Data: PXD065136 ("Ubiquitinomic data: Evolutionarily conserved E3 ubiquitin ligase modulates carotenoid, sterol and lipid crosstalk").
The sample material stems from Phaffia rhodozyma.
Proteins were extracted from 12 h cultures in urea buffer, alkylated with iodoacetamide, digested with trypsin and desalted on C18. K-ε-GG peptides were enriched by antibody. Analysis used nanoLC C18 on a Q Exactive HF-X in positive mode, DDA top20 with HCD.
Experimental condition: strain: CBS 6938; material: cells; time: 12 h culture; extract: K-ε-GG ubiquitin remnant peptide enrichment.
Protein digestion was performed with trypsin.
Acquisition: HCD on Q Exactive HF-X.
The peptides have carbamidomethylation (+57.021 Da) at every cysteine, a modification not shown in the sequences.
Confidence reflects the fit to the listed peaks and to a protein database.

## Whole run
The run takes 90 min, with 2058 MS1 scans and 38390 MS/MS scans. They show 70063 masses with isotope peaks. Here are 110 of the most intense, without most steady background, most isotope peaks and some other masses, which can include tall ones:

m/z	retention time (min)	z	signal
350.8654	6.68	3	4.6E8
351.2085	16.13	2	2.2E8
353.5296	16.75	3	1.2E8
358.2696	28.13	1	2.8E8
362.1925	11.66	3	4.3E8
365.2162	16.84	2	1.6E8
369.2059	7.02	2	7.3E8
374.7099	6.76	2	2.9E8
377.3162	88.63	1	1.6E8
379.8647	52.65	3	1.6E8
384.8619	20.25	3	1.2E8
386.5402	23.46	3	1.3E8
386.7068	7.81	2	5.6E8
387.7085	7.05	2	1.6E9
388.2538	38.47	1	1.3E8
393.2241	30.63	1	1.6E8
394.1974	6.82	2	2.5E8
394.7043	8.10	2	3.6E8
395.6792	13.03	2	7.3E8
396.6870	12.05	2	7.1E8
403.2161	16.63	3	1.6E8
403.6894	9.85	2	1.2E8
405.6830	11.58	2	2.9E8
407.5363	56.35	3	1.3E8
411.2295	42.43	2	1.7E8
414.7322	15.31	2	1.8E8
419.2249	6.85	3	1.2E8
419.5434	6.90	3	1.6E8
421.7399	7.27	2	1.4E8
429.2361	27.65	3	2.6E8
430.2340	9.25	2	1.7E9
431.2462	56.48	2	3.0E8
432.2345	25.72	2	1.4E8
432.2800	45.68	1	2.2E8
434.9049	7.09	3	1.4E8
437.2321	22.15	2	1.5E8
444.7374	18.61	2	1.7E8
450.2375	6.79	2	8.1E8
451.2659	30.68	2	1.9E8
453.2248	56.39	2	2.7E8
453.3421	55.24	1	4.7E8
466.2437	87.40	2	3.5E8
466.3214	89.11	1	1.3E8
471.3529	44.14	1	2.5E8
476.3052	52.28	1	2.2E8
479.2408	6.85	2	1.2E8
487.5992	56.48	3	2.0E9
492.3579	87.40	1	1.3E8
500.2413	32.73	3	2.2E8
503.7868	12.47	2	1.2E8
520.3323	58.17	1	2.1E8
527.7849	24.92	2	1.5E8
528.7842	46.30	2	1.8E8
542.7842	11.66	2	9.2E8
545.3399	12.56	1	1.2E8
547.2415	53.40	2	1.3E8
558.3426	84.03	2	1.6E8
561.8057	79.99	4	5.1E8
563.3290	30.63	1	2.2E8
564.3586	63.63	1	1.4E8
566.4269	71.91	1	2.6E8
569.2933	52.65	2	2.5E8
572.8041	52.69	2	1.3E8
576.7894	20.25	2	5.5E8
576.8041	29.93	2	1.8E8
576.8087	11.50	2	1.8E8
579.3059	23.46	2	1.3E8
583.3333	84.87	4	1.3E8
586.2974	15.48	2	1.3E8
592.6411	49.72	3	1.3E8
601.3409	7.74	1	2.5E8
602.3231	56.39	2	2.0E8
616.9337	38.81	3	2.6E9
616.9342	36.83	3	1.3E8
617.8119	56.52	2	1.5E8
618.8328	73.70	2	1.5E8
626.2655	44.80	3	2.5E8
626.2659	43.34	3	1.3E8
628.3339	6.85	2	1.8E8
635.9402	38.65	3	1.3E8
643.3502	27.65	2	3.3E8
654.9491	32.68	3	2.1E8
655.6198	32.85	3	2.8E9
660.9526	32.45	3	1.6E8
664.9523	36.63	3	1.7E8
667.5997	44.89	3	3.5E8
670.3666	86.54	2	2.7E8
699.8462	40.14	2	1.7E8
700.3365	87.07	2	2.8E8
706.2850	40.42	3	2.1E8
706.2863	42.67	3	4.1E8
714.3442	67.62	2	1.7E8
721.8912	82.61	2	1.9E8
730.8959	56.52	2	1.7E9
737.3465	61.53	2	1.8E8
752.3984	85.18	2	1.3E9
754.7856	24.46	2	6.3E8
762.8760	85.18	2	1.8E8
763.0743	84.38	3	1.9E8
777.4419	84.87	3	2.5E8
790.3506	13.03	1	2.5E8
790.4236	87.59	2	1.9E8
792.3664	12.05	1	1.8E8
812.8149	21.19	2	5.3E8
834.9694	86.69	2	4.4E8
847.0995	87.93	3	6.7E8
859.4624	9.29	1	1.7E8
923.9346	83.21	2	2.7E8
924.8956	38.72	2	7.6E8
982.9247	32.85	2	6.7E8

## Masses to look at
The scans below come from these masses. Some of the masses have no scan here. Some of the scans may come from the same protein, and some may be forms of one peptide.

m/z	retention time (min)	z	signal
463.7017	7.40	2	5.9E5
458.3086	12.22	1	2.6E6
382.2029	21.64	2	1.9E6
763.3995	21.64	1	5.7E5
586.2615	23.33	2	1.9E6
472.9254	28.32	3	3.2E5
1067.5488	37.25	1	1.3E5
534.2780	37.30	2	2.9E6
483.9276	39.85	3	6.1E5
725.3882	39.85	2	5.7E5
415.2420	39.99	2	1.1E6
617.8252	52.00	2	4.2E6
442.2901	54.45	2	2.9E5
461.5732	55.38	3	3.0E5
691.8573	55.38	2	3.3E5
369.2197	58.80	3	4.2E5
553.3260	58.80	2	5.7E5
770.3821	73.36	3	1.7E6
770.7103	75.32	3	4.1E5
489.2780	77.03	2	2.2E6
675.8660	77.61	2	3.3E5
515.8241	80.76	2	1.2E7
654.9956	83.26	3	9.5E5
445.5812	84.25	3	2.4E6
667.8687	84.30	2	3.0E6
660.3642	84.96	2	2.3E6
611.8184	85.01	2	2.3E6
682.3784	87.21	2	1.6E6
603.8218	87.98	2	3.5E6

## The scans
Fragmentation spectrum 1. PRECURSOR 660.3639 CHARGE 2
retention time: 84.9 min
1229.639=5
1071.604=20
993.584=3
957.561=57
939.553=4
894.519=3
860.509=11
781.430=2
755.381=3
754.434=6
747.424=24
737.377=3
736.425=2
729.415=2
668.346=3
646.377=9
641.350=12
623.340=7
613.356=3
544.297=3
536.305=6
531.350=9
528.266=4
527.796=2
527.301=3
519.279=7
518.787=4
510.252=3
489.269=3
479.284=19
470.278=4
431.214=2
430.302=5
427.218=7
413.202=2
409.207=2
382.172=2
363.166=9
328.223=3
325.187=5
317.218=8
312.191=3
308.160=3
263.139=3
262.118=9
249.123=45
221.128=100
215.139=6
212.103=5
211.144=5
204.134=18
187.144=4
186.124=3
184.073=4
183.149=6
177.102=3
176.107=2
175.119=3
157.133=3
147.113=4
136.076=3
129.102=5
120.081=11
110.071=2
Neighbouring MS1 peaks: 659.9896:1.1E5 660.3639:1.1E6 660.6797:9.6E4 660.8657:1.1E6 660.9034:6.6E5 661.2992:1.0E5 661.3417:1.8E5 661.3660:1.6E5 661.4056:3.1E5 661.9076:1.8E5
Matches:
1) TFNPLTDTLIGK (near certain)
Peak labels: 120.081 imm F; 129.102 y1-H2O; 147.113 y1; 183.149 int PL-CO; 186.124 y2-H2O; 187.144 int LT-CO; 204.134 y2; 211.144 int PL; 212.103 int NP; 215.139 int LT; 221.128 a2; 249.123 b2; 262.118 int FN; 312.191 int PLT; 317.218 y3; 325.187 int NPL; 328.223 int TLI; 363.166 b3; 427.218 int PLTD; 430.302 y4; 431.214 int LTDT; 470.278 y9-H2O 2+; 479.284 y9 2+; 527.301 y10-H2O 2+; 527.796 y10-NH3 2+; 528.266 int PLTDT; 531.350 y5; 536.305 y10 2+; 641.350 int PLTDTL; 646.377 y6; 729.415 y7-H2O; 747.424 y7; 860.509 y8; 939.553 y9-H2O; 957.561 y9; 1071.604 y10

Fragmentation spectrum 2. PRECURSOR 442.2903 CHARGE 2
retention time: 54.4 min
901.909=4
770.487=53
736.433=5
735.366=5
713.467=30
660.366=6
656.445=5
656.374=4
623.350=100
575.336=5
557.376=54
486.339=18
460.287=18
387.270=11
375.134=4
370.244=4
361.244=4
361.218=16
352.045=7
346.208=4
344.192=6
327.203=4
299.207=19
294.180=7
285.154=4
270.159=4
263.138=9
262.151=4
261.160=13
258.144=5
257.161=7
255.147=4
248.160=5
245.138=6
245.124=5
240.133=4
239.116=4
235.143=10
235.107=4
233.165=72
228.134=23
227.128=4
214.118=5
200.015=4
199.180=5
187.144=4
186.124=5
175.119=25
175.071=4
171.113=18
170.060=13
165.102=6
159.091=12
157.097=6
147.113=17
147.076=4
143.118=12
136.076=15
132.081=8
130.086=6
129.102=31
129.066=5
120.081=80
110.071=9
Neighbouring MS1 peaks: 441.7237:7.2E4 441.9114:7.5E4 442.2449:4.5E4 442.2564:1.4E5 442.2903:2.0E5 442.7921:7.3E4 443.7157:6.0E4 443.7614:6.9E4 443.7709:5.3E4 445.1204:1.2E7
Matches:
1) LGGVAVIVR (near certain)
Peak labels: 143.118 a2; 171.113 b2; 175.119 y1; 214.118 int GGV; 228.134 b3; 257.161 y2-NH3; 285.154 int GGVA; 299.207 a4; 327.203 b4; 370.244 y3-NH3; 387.270 y3; 486.339 y4; 557.376 y5; 656.445 y6; 713.467 y7; 770.487 y8

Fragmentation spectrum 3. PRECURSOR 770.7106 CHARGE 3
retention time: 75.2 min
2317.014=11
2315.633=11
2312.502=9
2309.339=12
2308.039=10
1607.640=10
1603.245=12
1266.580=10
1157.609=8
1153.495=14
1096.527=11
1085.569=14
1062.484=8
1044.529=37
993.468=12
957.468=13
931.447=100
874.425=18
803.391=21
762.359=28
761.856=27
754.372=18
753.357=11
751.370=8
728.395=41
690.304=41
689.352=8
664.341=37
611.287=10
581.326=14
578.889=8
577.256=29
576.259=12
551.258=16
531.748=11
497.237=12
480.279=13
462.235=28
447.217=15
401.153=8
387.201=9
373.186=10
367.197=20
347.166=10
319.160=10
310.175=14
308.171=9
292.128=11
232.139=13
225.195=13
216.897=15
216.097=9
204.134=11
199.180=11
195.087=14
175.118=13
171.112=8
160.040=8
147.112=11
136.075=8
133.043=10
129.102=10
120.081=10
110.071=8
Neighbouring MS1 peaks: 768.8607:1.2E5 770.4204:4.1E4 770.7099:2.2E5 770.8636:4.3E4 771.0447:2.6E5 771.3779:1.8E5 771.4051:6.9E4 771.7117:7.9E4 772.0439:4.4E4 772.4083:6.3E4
Matches:
1) GHLENISQNCLIGAINEQN[+0.9840]GK (near certain)
Peak labels: 110.071 imm H; 129.102 y1-H2O; 133.043 imm C(cam); 147.112 y1; 171.112 int IG; 195.087 b2; 204.134 y2; 216.097 int SQ; 308.171 b3; 319.160 y3; 447.217 y4; 497.237 b9 2+; 551.258 b5; 576.259 y5; 577.256 b10 2+; 664.341 b6; 690.304 y6; 751.370 b7; 754.372 b14 2+; 803.391 y7; 874.425 y8; 931.447 y9; 993.468 b9; 1044.529 y10; 1153.495 b10; 1157.609 y11; 1266.580 b11

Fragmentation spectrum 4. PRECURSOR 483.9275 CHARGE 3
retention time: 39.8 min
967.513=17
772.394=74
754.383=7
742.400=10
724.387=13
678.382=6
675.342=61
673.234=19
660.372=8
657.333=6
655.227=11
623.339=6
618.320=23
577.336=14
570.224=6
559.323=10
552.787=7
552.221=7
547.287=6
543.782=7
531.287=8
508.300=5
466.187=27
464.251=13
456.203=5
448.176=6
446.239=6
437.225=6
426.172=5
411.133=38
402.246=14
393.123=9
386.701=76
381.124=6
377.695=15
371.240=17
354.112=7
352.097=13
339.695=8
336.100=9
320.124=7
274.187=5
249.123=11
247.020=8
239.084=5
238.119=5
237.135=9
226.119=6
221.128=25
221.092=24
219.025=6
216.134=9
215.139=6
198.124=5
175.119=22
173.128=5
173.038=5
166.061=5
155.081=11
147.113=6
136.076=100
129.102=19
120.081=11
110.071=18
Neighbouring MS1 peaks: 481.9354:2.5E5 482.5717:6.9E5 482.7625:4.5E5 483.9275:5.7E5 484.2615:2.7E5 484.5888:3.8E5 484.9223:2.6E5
Matches:
1) SKFTITPGSEQVR (near certain)
Peak labels: 120.081 imm F; 155.081 int PG; 175.119 y1; 198.124 b2-H2O; 215.139 int TI; 216.134 b2; 221.128 int FT-CO; 249.123 int FT; 274.187 y2; 339.695 b6 2+; 377.695 y7-H2O 2+; 386.701 y7 2+; 402.246 y3; 437.225 y8 2+; 446.239 b4-H2O; 464.251 b4; 531.287 y4; 559.323 b5-H2O; 577.336 b5; 618.320 y5; 657.333 y6-H2O; 660.372 b6-H2O; 675.342 y6; 678.382 b6; 754.383 y7-H2O; 772.394 y7

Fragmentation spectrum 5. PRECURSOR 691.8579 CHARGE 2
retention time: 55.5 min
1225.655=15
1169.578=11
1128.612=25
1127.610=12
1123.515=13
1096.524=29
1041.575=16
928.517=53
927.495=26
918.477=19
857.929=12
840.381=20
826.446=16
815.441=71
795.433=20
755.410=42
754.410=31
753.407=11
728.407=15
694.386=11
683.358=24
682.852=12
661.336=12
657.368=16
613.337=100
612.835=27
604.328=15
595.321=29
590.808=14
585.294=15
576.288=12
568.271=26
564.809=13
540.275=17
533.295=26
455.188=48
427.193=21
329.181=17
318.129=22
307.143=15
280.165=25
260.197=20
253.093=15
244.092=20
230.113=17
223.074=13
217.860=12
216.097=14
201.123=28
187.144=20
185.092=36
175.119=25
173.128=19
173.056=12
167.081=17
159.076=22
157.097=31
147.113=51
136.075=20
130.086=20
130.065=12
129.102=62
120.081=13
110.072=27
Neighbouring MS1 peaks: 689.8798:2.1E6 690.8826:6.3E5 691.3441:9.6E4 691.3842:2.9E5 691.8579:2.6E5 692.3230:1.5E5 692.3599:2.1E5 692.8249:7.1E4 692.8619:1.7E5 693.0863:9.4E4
Matches:
1) TTDHISAGGPWLK (near certain)
Peak labels: 110.072 imm H; 129.102 y1-H2O; 130.086 y1-NH3; 147.113 y1; 185.092 b2-H2O; 216.097 int SAG; 260.197 y2; 318.129 b3; 329.181 int ISAG; 427.193 a4; 455.188 b4; 533.295 y10 2+; 540.275 a5; 568.271 b5; 590.808 y11 2+; 657.368 y6; 682.852 parent-H2O 2+; 728.407 y7; 815.441 y8; 840.381 b9; 928.517 y9; 1123.515 b11

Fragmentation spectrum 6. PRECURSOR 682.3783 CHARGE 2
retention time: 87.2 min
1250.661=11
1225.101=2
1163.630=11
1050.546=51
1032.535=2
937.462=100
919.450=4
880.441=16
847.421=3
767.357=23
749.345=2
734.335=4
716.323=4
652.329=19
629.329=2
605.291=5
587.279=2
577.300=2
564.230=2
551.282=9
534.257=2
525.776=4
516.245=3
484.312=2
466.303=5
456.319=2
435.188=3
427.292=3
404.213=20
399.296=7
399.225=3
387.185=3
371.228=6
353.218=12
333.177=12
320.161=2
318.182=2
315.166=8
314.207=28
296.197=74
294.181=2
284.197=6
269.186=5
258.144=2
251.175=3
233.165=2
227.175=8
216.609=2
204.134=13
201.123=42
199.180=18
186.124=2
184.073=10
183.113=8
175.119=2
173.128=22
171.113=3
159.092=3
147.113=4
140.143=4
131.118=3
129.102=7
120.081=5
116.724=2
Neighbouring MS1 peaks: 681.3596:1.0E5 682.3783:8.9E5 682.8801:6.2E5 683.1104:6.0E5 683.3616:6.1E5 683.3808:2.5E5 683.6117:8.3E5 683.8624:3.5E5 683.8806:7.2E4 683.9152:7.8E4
Matches:
1) ISILGLDTFAEGK (near certain)
Peak labels: 120.081 imm F; 129.102 y1-H2O; 147.113 y1; 171.113 int LG; 173.128 a2; 183.113 b2-H2O; 186.124 y2-H2O; 199.180 int IL-CO; 201.123 b2; 204.134 y2; 227.175 int IL; 284.197 int ILG; 296.197 b3-H2O; 314.207 b3; 315.166 y3-H2O; 320.161 int TFA; 333.177 y3; 371.228 int SILG; 387.185 y4-NH3; 399.225 int LGLD; 399.296 a4; 404.213 y4; 427.292 b4; 435.188 int DTFA; 456.319 a5; 466.303 b5-H2O; 484.312 b5; 525.776 y10 2+; 534.257 y5-NH3; 551.282 y5; 652.329 y6; 749.345 y7-H2O; 767.357 y7; 880.441 y8; 919.450 y9-H2O; 937.462 y9; 1032.535 y10-H2O; 1050.546 y10; 1163.630 y11; 1250.661 y12

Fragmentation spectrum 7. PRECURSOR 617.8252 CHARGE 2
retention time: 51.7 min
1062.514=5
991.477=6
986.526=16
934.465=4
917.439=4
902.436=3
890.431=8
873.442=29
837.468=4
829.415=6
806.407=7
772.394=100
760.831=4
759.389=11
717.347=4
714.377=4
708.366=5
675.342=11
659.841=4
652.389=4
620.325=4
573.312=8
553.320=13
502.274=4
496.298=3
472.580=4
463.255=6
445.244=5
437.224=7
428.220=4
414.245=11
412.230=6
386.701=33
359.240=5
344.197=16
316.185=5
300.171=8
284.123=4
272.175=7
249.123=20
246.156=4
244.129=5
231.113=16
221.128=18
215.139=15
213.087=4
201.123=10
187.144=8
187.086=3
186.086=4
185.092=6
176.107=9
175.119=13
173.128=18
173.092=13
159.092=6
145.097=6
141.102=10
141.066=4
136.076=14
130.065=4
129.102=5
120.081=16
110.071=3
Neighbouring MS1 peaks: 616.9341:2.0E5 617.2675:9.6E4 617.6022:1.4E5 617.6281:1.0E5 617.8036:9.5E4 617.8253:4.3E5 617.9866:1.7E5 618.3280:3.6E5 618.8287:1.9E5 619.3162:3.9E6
Against scan 4, the neutral mass is about 215.12 Da lighter. The peaks in common include that scan's y1, y6, y7, y7 2+ and y8 2+. Shifted by that mass: that scan's b4 to 249.123 (b2 here), b6 to 463.255 (b4 here).
Matches:
1) FTITPGSEQVR (near certain)
Peak labels: 120.081 imm F; 175.119 y1; 187.144 int TI-CO; 215.139 int TI; 221.128 a2; 231.113 b2-H2O; 249.123 b2; 316.185 int TIT; 344.197 b3-H2O; 386.701 y7 2+; 428.220 y8-H2O 2+; 437.224 y8 2+; 445.244 b4-H2O; 463.255 b4; 675.342 y6; 772.394 y7; 873.442 y8; 986.526 y9

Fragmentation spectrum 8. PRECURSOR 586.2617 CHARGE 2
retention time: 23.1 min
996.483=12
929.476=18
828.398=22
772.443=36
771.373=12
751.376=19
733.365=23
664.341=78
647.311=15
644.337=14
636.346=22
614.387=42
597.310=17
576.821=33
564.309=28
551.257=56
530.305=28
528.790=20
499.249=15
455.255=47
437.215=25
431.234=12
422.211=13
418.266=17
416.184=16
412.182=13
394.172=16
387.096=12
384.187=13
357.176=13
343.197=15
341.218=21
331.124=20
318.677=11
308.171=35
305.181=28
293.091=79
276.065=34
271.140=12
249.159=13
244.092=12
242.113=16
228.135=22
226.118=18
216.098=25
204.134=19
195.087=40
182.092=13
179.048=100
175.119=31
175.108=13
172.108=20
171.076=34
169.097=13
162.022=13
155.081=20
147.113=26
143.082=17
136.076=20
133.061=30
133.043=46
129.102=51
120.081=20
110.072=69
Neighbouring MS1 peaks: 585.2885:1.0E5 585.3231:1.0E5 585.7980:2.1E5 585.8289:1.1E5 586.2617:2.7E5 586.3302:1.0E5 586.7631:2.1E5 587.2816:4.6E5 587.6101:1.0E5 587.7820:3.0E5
Compared with scan 3, the neutral mass is about 1138.60 Da lighter. The peaks in common include scan 3's b2, b3, b5, b6 and b7.
Matches:
1) GHLENISQNC (near certain)
Peak labels: 110.072 imm H; 133.043 imm C(cam); 179.048 y1; 195.087 b2; 276.065 y2-NH3; 293.091 y2; 308.171 b3; 357.176 int LEN; 437.215 b4; 551.257 b5; 636.346 a6; 647.311 b6-NH3; 664.341 b6; 733.365 b7-H2O; 751.376 b7

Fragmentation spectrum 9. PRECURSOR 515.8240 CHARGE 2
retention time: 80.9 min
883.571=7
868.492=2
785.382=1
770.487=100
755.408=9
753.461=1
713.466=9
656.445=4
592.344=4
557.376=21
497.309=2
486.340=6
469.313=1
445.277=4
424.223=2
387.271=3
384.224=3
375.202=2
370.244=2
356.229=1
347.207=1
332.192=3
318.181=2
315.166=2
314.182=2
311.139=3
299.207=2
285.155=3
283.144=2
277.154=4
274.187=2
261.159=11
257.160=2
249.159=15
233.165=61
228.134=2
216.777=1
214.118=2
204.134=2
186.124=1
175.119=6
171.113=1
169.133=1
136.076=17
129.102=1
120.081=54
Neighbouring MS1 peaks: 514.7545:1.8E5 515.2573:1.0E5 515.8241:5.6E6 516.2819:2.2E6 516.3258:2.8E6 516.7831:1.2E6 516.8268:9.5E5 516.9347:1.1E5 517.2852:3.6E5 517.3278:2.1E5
Relative to scan 2, this peptide measures about 147.07 Da heavier. Shared peaks include that scan's y1, y3, y4, y5, y6, y7 and y8. Moved by the same mass: that scan's b2 to 318.181 (b3 here), b3 to 375.202 (b4 here).
Matches:
1) FLGGVAVIVR (near certain)
Peak labels: 120.081 imm F; 171.113 int LG; 175.119 y1; 214.118 int GGV; 228.134 int LGG; 233.165 a2; 257.160 y2-NH3; 261.159 b2; 274.187 y2; 285.155 int GGVA; 318.181 b3; 347.207 a4; 370.244 y3-NH3; 375.202 b4; 387.271 y3; 469.313 y4-NH3; 486.340 y4; 557.376 y5; 656.445 y6; 713.466 y7; 753.461 y8-NH3; 770.487 y8; 883.571 y9
Probably mixed in: YLYFLQGK [z=2] - 204.134 y2; 277.154 b2; 332.192 y3; 445.277 y4; 592.344 y5; 755.408 y6; 868.492 y7

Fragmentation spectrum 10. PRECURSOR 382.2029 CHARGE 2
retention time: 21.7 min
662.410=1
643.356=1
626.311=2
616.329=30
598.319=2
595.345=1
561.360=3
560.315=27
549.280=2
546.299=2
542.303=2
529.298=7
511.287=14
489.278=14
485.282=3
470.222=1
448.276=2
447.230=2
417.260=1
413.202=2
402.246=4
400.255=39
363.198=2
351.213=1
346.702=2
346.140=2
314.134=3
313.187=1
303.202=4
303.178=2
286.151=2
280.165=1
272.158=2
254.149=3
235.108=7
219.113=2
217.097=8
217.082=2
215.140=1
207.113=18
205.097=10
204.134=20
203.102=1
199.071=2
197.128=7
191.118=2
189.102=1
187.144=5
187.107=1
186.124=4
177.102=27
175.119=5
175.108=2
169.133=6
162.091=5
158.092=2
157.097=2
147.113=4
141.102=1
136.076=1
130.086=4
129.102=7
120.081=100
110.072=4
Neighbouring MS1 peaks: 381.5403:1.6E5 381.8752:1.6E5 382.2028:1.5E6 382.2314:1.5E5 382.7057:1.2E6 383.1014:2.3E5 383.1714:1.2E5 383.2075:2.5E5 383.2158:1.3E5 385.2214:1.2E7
Matches:
1) FSEPVGK (near certain)
Peak labels: 120.081 imm F; 129.102 y1-H2O; 130.086 y1-NH3; 147.113 y1; 157.097 int VG; 169.133 int PV-CO; 186.124 y2-H2O; 187.107 y2-NH3; 197.128 int PV; 199.071 int SE-H2O; 204.134 y2; 207.113 a2; 217.082 int SE; 217.097 b2-H2O; 235.108 b2; 254.149 int PVG; 303.202 y3; 314.134 int SEP; 346.140 b3-H2O; 400.255 y4; 413.202 int SEPV; 511.287 y5-H2O; 529.298 y5; 598.319 y6-H2O; 616.329 y6

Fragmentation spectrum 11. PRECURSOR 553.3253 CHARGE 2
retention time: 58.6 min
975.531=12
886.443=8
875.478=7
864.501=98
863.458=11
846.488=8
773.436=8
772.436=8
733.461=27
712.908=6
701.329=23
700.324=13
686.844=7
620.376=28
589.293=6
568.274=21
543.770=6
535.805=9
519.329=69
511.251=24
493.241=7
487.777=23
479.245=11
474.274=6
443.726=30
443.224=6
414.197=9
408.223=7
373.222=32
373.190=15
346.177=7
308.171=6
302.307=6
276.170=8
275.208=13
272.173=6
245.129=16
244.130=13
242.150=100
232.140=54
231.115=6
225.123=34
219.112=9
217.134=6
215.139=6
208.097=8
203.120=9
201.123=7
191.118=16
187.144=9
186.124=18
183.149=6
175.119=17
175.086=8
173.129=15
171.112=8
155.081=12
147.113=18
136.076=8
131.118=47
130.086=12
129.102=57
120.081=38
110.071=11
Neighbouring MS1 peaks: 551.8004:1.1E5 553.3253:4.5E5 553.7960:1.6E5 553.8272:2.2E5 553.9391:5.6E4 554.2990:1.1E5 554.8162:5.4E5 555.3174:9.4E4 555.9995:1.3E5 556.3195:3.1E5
Matches:
1) LQMLTPFKK (near certain)
Peak labels: 120.081 imm F; 129.102 y1-H2O; 130.086 y1-NH3; 147.113 y1; 187.144 int LT-CO; 215.139 int LT; 217.134 int PF-CO; 225.123 b2-NH3; 242.150 b2; 245.129 int PF; 275.208 y2; 276.170 int FK; 346.177 int MLT; 373.190 b3; 373.222 int PFK; 474.274 int TPFK; 487.777 y8-H2O 2+; 519.329 y4; 620.376 y5; 733.461 y6; 846.488 y7-H2O; 864.501 y7; 975.531 y8-NH3

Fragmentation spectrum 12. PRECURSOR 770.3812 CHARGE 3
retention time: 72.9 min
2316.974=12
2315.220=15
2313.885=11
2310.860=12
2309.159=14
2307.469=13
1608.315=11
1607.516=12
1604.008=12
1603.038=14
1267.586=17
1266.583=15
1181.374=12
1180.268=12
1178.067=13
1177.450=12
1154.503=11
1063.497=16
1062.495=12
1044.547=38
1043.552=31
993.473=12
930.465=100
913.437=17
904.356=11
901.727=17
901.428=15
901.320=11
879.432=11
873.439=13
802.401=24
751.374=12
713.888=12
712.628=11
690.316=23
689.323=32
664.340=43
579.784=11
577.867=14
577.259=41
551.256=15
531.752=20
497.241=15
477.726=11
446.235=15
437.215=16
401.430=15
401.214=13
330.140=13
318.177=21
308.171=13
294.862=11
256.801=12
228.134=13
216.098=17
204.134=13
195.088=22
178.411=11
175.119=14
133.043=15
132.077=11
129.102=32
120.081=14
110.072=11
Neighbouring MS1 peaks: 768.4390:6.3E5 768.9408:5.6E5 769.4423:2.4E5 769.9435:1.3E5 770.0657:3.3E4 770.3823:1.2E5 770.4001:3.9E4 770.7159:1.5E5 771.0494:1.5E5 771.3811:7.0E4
Relative to scan 3, the neutral mass is about 0.99 Da lighter. Shared peaks include scan 3's b5, b6, b7, b9, b9 2+, b10 2+, b11 and y2. Moved by the same mass: scan 3's y3 to 318.177, y4 to 446.235, y6 to 689.323, y7 to 802.401, y8 to 873.439.
Matches:
1) GHLENISQNCLIGAINEQNGK (near certain)
Peak labels: 110.072 imm H; 129.102 y1-H2O; 133.043 imm C(cam); 195.088 b2; 204.134 y2; 216.098 int SQ; 228.134 int NI; 308.171 b3; 318.177 y3; 330.140 int SQN; 437.215 b4; 446.235 y4; 497.241 b9 2+; 551.256 b5; 577.259 b10 2+; 664.340 b6; 689.323 y6; 751.374 b7; 802.401 y7; 873.439 y8; 879.432 b8; 913.437 y9-NH3; 930.465 y9; 993.473 b9; 1043.552 y10; 1044.547 y10 13C; 1266.583 b11; 1267.586 b11 13C

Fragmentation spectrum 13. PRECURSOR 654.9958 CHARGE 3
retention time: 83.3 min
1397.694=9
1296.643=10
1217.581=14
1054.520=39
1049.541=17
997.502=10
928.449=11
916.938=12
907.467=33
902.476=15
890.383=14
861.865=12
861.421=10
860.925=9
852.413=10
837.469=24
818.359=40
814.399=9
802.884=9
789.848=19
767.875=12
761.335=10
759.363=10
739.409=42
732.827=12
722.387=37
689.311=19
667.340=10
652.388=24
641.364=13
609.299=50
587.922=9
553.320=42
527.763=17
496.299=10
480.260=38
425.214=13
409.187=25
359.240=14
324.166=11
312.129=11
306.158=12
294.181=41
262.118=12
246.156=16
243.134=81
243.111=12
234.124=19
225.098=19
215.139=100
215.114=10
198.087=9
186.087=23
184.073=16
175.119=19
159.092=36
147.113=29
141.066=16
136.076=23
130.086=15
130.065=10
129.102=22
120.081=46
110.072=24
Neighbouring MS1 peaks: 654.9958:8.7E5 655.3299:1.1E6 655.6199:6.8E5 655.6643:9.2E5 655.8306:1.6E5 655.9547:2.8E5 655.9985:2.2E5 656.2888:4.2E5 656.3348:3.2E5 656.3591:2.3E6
Matches:
1) IEVSHTFNQGQIEWFK (near certain)
Peak labels: 110.072 imm H; 120.081 imm F; 129.102 y1-H2O; 130.086 y1-NH3; 147.113 y1; 159.092 imm W; 215.139 a2; 225.098 int SH; 234.124 int FN-CO; 243.134 b2; 262.118 int FN; 294.181 y2; 306.158 int VSH-H2O; 324.166 int VSH; 425.214 int VSHT; 480.260 y3; 609.299 y4; 667.340 b6; 722.387 y5; 759.363 y12-NH3 2+; 767.875 y12 2+; 802.884 y13-NH3 2+; 852.413 y14-NH3 2+; 860.925 y14 2+; 861.421 y14 2+ 13C; 907.467 y7; 916.938 y15-NH3 2+; 928.449 b8; 1296.643 y10; 1397.694 y11
Probably mixed in: GGAGSGGGSCYGCGQVGHLAR [z=3] - 175.119 y1; 186.087 b3; 243.111 b4; 246.156 y2; 359.240 y3; 496.299 y4; 553.320 y5; 652.388 y6; 837.469 y8; 997.502 y9; 1054.520 y10; 1217.581 y11

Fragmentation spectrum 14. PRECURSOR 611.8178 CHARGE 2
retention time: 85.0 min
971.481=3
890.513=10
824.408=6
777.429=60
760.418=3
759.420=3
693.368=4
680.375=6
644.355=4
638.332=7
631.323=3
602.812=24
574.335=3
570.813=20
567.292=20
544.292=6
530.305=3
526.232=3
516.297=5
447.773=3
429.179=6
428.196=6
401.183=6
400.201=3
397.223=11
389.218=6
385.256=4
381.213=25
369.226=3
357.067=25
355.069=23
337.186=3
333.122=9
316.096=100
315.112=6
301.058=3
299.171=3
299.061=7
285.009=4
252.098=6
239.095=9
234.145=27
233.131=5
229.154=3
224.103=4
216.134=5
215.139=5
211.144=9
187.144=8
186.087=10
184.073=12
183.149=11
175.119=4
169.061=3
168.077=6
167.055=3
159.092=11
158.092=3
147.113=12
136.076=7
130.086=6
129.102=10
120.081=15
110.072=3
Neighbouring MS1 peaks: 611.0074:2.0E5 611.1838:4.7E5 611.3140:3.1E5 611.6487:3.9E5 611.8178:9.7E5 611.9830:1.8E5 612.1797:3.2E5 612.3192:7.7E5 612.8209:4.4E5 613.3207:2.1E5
Matches:
1) QGM[+15.9949]LPLWFSK (near certain)
Peak labels: 120.081 imm F; 129.102 y1-H2O; 130.086 y1-NH3; 147.113 y1; 158.092 a2; 159.092 imm W; 168.077 b2-H2O; 169.061 b2-NH3; 183.149 int LP-CO; 186.087 b2; 211.144 int LP; 216.134 y2-H2O; 234.145 y2; 315.112 b3-H2O; 316.096 b3-NH3; 333.122 b3; 381.213 y3; 389.218 y6 2+; 397.223 int PLW; 428.196 b4-H2O; 429.179 b4-NH3; 526.232 b5-NH3; 544.292 int PLWF; 567.292 y4; 602.812 parent-H2O 2+; 631.323 int PLWFS; 638.332 b6-H2O; 680.375 y5; 759.420 y6-H2O; 777.429 y6; 824.408 b7-H2O; 890.513 y7; 971.481 b8-H2O

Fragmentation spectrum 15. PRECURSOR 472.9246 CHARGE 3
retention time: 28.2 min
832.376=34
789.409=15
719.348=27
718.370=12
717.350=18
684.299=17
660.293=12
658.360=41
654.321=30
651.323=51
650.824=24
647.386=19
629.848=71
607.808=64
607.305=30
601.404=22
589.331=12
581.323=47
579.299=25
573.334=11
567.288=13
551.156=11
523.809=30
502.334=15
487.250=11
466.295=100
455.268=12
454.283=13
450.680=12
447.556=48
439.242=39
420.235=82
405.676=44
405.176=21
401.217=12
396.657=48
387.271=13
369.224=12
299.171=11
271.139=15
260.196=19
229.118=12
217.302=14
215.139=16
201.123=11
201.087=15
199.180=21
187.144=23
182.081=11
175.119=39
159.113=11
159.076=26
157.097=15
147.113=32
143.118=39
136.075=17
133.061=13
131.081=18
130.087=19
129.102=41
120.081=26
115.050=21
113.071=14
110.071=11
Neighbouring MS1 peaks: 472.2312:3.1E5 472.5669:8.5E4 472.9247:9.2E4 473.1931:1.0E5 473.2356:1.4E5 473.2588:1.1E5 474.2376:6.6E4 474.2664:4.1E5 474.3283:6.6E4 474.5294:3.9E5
Matches:
1) TGPDDKRPYLVR (near certain)
Peak labels: 131.081 a2; 136.075 imm Y; 159.076 b2; 175.119 y1; 387.271 y3; 420.235 y10 3+; 439.242 y11 3+; 466.295 y7 2+; 523.809 y8 2+; 581.323 y9 2+; 629.848 y10 2+; 647.386 y5; 658.360 y11 2+

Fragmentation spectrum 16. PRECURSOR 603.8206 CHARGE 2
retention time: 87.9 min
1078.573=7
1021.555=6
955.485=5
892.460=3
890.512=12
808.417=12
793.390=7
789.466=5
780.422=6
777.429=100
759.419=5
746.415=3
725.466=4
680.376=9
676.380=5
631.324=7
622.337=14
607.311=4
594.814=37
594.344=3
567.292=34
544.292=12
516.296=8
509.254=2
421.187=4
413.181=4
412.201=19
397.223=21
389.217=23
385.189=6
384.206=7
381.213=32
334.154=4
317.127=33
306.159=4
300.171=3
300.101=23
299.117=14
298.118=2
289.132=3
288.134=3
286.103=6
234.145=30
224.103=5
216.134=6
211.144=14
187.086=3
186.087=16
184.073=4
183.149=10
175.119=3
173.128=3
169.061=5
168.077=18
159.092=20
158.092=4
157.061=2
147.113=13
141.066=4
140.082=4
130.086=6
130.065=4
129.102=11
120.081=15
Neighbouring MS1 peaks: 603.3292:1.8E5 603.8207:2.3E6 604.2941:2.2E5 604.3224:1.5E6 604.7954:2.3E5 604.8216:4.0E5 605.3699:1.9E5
Relative to scan 14, this peptide measures about 15.99 Da lighter. The peaks in common include scan 14's y1, y2, y3, y4, y5, y6, y6 2+ and y7. Moved by the same mass: scan 14's b3 to 317.127.
Matches:
1) QGMLPLWFSK (near certain)
Peak labels: 120.081 imm F; 129.102 y1-H2O; 130.086 y1-NH3; 147.113 y1; 158.092 a2; 159.092 imm W; 168.077 b2-H2O; 169.061 b2-NH3; 183.149 int LP-CO; 186.087 b2; 211.144 int LP; 216.134 y2-H2O; 234.145 y2; 289.132 a3; 299.117 b3-H2O; 300.101 b3-NH3; 300.171 int LW; 306.159 int WF-CO; 317.127 b3; 334.154 int WF; 381.213 y3; 389.217 y6 2+; 397.223 int PLW; 412.201 b4-H2O; 413.181 b4-NH3; 421.187 int WFS; 509.254 b5-H2O; 544.292 int PLWF; 567.292 y4; 594.814 parent-H2O 2+; 622.337 b6-H2O; 631.324 int PLWFS; 680.376 y5; 759.419 y6-H2O; 777.429 y6; 808.417 b7-H2O; 890.512 y7; 955.485 b8-H2O; 1021.555 y8; 1078.573 y9

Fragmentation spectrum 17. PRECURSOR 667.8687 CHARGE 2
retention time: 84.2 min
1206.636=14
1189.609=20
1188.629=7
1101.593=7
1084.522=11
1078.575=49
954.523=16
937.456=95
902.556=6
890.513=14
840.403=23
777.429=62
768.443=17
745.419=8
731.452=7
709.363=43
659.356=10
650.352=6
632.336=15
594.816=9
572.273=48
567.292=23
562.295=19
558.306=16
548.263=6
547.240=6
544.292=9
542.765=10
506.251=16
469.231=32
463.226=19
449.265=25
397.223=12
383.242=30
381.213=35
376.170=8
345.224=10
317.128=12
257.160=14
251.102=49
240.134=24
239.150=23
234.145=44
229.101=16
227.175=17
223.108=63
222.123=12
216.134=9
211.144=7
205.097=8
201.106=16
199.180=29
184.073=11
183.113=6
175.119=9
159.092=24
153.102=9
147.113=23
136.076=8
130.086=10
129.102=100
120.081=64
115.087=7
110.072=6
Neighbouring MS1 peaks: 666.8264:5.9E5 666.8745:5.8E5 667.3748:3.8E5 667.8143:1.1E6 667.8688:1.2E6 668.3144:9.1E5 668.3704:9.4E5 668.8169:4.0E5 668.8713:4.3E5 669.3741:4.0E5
Against scan 16, this peptide measures about 128.10 Da heavier. Shared peaks include scan 16's y1, y2, y3, y4, y6, y7 and y9.
Matches:
1) KQGMLPLWFSK (near certain)
Peak labels: 120.081 imm F; 129.102 y1-H2O; 130.086 y1-NH3; 147.113 y1; 159.092 imm W; 216.134 y2-H2O; 234.145 y2; 239.150 b2-H2O; 240.134 b2-NH3; 257.160 b2; 317.128 int QGM; 381.213 y3; 397.223 int PLW; 544.292 int PLWF; 558.306 b5; 567.292 y4; 594.816 b10 2+; 659.356 parent-NH3 2+; 768.443 b7; 777.429 y6; 890.513 y7; 954.523 b8; 1078.575 y9; 1101.593 b9; 1188.629 b10; 1189.609 y10-NH3; 1206.636 y10

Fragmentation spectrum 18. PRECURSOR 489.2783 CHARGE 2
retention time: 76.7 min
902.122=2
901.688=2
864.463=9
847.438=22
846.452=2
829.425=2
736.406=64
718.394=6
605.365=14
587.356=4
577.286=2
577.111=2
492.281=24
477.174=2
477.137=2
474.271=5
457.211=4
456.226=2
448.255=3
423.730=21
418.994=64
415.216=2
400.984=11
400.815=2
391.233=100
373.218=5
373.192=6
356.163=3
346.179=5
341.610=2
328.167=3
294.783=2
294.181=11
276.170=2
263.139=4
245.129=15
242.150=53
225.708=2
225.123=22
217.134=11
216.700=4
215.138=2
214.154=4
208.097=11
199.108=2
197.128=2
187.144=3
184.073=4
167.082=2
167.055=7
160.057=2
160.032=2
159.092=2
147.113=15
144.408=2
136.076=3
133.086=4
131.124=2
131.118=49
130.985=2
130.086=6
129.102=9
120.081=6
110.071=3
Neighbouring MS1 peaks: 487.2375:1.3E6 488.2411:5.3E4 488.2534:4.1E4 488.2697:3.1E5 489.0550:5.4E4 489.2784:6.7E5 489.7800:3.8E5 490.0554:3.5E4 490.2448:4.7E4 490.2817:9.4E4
Against scan 11, this peptide measures about 128.09 Da lighter. The peaks in common include scan 11's b2, b3 and y1. Shifted by that mass: scan 11's y4 to 391.233 (y3 here), y5 to 492.281 (y4 here), y6 to 605.365 (y5 here), y7 to 736.406 (y6 here).
Matches:
1) LQMLTPFK (near certain)
Peak labels: 120.081 imm F; 129.102 y1-H2O; 130.086 y1-NH3; 147.113 y1; 187.144 int LT-CO; 197.128 int LT-H2O; 199.108 int TP; 214.154 a2; 215.138 int LT; 217.134 int PF-CO; 225.123 b2-NH3; 242.150 b2; 245.129 int PF; 276.170 y2-H2O; 294.181 y2; 328.167 int MLT-H2O; 346.179 int MLT; 356.163 b3-NH3; 373.192 b3; 391.233 y3; 423.730 y7-H2O 2+; 474.271 y4-H2O; 492.281 y4; 587.356 y5-H2O; 605.365 y5; 718.394 y6-H2O; 736.406 y6; 846.452 y7-H2O; 847.438 y7-NH3; 864.463 y7

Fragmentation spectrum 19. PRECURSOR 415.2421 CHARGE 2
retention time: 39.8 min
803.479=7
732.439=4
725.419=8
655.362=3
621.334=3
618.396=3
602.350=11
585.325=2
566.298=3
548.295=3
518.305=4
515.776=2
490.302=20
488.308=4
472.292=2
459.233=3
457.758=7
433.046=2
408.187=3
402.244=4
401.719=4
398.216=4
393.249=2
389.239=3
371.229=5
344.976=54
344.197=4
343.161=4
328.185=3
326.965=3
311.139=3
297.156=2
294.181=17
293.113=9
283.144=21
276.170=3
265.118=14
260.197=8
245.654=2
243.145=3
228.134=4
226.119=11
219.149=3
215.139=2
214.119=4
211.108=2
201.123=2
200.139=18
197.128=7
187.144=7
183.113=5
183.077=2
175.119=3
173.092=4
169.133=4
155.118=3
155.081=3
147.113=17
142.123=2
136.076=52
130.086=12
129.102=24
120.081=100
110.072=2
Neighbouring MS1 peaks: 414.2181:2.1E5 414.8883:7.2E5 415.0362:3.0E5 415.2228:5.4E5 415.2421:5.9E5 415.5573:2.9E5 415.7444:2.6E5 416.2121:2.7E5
Matches:
1) NLNVELK (near certain)
Peak labels: 129.102 y1-H2O; 130.086 y1-NH3; 147.113 y1; 200.139 a2; 211.108 b2-NH3; 228.134 b2; 260.197 y2; 371.229 y3-H2O; 389.239 y3; 488.308 y4; 585.325 y5-NH3; 602.350 y5
Probably mixed in: FYEANKPVFK [z=3] - 294.181 y2; 311.139 b2; 393.249 y3; 490.302 y4; 618.396 y5; 732.439 y6; 803.479 y7

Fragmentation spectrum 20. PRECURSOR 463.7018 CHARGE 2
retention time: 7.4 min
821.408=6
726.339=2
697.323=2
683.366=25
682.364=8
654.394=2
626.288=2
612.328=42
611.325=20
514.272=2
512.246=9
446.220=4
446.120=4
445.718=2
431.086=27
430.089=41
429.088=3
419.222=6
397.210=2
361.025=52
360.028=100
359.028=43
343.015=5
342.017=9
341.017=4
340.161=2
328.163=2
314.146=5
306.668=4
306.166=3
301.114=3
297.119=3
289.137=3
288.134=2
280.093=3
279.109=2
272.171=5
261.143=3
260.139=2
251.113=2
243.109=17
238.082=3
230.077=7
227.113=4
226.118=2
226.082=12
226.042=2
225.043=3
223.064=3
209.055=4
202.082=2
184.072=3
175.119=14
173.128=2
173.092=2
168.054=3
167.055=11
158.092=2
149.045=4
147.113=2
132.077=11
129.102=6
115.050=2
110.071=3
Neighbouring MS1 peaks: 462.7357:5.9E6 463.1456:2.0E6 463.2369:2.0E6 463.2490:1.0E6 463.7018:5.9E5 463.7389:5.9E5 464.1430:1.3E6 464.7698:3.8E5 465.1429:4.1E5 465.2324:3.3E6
Matches:
1) NDANPSTHA (toss-up)
Peak labels: 110.071 imm H; 202.082 a2; 227.113 y2; 230.077 b2; 301.114 b3; 328.163 y3; 340.161 y7-H2O 2+; 512.246 y5; 626.288 y6; 697.323 y7

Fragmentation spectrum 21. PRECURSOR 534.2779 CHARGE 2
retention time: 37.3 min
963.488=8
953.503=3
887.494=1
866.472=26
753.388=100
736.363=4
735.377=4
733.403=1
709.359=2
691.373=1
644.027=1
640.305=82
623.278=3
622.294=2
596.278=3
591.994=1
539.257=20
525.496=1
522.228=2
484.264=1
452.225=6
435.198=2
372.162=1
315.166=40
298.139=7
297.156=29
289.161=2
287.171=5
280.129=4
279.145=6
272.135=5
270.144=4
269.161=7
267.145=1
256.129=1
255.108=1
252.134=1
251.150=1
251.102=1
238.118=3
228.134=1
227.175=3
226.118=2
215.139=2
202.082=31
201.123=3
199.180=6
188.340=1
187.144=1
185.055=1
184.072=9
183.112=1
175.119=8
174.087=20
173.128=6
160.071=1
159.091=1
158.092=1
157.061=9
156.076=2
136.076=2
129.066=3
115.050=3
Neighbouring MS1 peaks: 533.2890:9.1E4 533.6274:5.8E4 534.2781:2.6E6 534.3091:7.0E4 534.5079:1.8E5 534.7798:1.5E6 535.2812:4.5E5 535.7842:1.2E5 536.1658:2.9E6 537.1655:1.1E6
Matches:
1) NSIITSYNR (near certain)
Peak labels: 136.076 imm Y; 158.092 y1-NH3; 173.128 int SI-CO; 174.087 a2; 175.119 y1; 183.112 int SI-H2O; 184.072 b2-H2O; 185.055 b2-NH3; 187.144 int IT-CO; 199.180 int II-CO; 201.123 int SI; 202.082 b2; 215.139 int IT; 227.175 int II; 251.102 int SY; 272.135 y2-NH3; 287.171 a3; 289.161 y2; 297.156 b3-H2O; 298.139 b3-NH3; 315.166 b3; 435.198 y3-NH3; 452.225 y3; 522.228 y4-NH3; 539.257 y4; 622.294 y5-H2O; 623.278 y5-NH3; 640.305 y5; 735.377 y6-H2O; 736.363 y6-NH3; 753.388 y6; 866.472 y7; 953.503 y8

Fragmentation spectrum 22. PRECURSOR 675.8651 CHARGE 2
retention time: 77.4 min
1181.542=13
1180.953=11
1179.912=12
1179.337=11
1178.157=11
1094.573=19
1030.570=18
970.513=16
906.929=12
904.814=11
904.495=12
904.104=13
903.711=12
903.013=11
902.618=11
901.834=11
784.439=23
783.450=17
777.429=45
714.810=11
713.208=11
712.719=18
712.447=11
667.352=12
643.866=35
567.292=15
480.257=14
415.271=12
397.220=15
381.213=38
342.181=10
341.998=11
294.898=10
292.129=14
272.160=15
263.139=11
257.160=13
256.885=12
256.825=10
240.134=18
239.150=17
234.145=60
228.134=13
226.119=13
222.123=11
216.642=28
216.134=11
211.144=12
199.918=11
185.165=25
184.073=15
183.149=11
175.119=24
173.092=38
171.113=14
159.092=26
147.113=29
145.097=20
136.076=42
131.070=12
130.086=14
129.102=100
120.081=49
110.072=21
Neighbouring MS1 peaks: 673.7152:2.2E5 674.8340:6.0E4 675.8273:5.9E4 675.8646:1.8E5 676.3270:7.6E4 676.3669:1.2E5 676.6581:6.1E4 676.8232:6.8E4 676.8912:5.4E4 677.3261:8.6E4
Compared with scan 17, the neutral mass is about 15.99 Da heavier. Recurring here: scan 17's b2, y1, y2, y3, y4 and y6. Moved by the same mass: that scan's b7 to 784.439, b8 to 970.513, y9 to 1094.573.
Matches:
1) KQGM[+15.9949]LPLWFSK (near certain)
Peak labels: 120.081 imm F; 129.102 y1-H2O; 130.086 y1-NH3; 147.113 y1; 159.092 imm W; 216.134 y2-H2O; 234.145 y2; 239.150 b2-H2O; 240.134 b2-NH3; 257.160 b2; 381.213 y3; 397.220 b4-CH4SO; 567.292 y4; 643.866 parent-CH4SO 2+; 667.352 parent-NH3 2+; 777.429 y6; 784.439 b7; 970.513 b8; 1030.570 y9-CH4SO; 1094.573 y9

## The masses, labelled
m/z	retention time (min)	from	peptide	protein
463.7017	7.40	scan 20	NDANPSTHA (uncertain)	Aconitate hydratase, mitochondrial (A0A0F7SWH2), if the peptide is right
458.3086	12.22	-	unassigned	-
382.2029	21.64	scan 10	FSEPVGK	Aconitate hydratase, mitochondrial (A0A0F7SWH2)
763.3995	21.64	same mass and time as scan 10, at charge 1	FSEPVGK	Aconitate hydratase, mitochondrial (A0A0F7SWH2)
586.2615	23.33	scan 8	GHLENISQNC	Aconitate hydratase, mitochondrial (A0A0F7SWH2)
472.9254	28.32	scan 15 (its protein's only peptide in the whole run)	TGPDDKRPYLVR	Uncharacterized protein (A0A0F7SKG6) (rests on one peptide)
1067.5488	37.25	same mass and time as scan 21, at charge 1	NSIITSYNR	Aconitate hydratase, mitochondrial (A0A0F7SWH2)
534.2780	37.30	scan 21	NSIITSYNR	Aconitate hydratase, mitochondrial (A0A0F7SWH2)
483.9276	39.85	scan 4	SKFTITPGSEQVR	Aconitate hydratase, mitochondrial (A0A0F7SWH2)
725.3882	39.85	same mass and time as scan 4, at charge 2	SKFTITPGSEQVR	Aconitate hydratase, mitochondrial (A0A0F7SWH2)
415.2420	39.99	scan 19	NLNVELK	Aconitate hydratase, mitochondrial (A0A0F7SWH2)
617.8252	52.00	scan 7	FTITPGSEQVR	Aconitate hydratase, mitochondrial (A0A0F7SWH2)
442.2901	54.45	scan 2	LGGVAVIVR	Aconitate hydratase, mitochondrial (A0A0F7SWH2)
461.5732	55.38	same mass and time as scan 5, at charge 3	TTDHISAGGPWLK	Aconitate hydratase, mitochondrial (A0A0F7SWH2)
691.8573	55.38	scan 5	TTDHISAGGPWLK	Aconitate hydratase, mitochondrial (A0A0F7SWH2)
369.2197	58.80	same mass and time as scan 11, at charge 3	LQMLTPFKK	Aconitate hydratase, mitochondrial (A0A0F7SWH2)
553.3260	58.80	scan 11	LQMLTPFKK	Aconitate hydratase, mitochondrial (A0A0F7SWH2)
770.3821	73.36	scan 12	GHLENISQNCLIGAINEQNGK	Aconitate hydratase, mitochondrial (A0A0F7SWH2)
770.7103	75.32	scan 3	GHLENISQNCLIGAINEQN[+0.9840]GK	Aconitate hydratase, mitochondrial (A0A0F7SWH2)
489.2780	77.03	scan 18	LQMLTPFK	Aconitate hydratase, mitochondrial (A0A0F7SWH2)
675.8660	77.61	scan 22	KQGM[+15.9949]LPLWFSK	Aconitate hydratase, mitochondrial (A0A0F7SWH2)
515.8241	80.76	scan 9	FLGGVAVIVR	Aconitate hydratase, mitochondrial (A0A0F7SWH2)
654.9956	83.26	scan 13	IEVSHTFNQGQIEWFK	Aconitate hydratase, mitochondrial (A0A0F7SWH2)
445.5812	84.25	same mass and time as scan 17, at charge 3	KQGMLPLWFSK	Aconitate hydratase, mitochondrial (A0A0F7SWH2)
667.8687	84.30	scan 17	KQGMLPLWFSK	Aconitate hydratase, mitochondrial (A0A0F7SWH2)
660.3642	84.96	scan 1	TFNPLTDTLIGK	Aconitate hydratase, mitochondrial (A0A0F7SWH2)
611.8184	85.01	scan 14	QGM[+15.9949]LPLWFSK	Aconitate hydratase, mitochondrial (A0A0F7SWH2)
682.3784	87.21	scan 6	ISILGLDTFAEGK	Aconitate hydratase, mitochondrial (A0A0F7SWH2)
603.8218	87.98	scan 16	QGMLPLWFSK	Aconitate hydratase, mitochondrial (A0A0F7SWH2)

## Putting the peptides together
- Scans 1, 2, 3, 4, 5, 6, 7, 8, 9, 10, 11, 12, 13, 14, 16, 17, 18, 19, 21 and 22: 17 peptides of Aconitate hydratase, mitochondrial (A0A0F7SWH2, Phaffia rhodozyma). These scans cover residues 411-423, 465-473, 505-516, 523-529, 564-572, 592-604, 607-627, 679-688, 700-710, 723-742 and 751-766 of its 782 residues. Scan 20 may belong here too.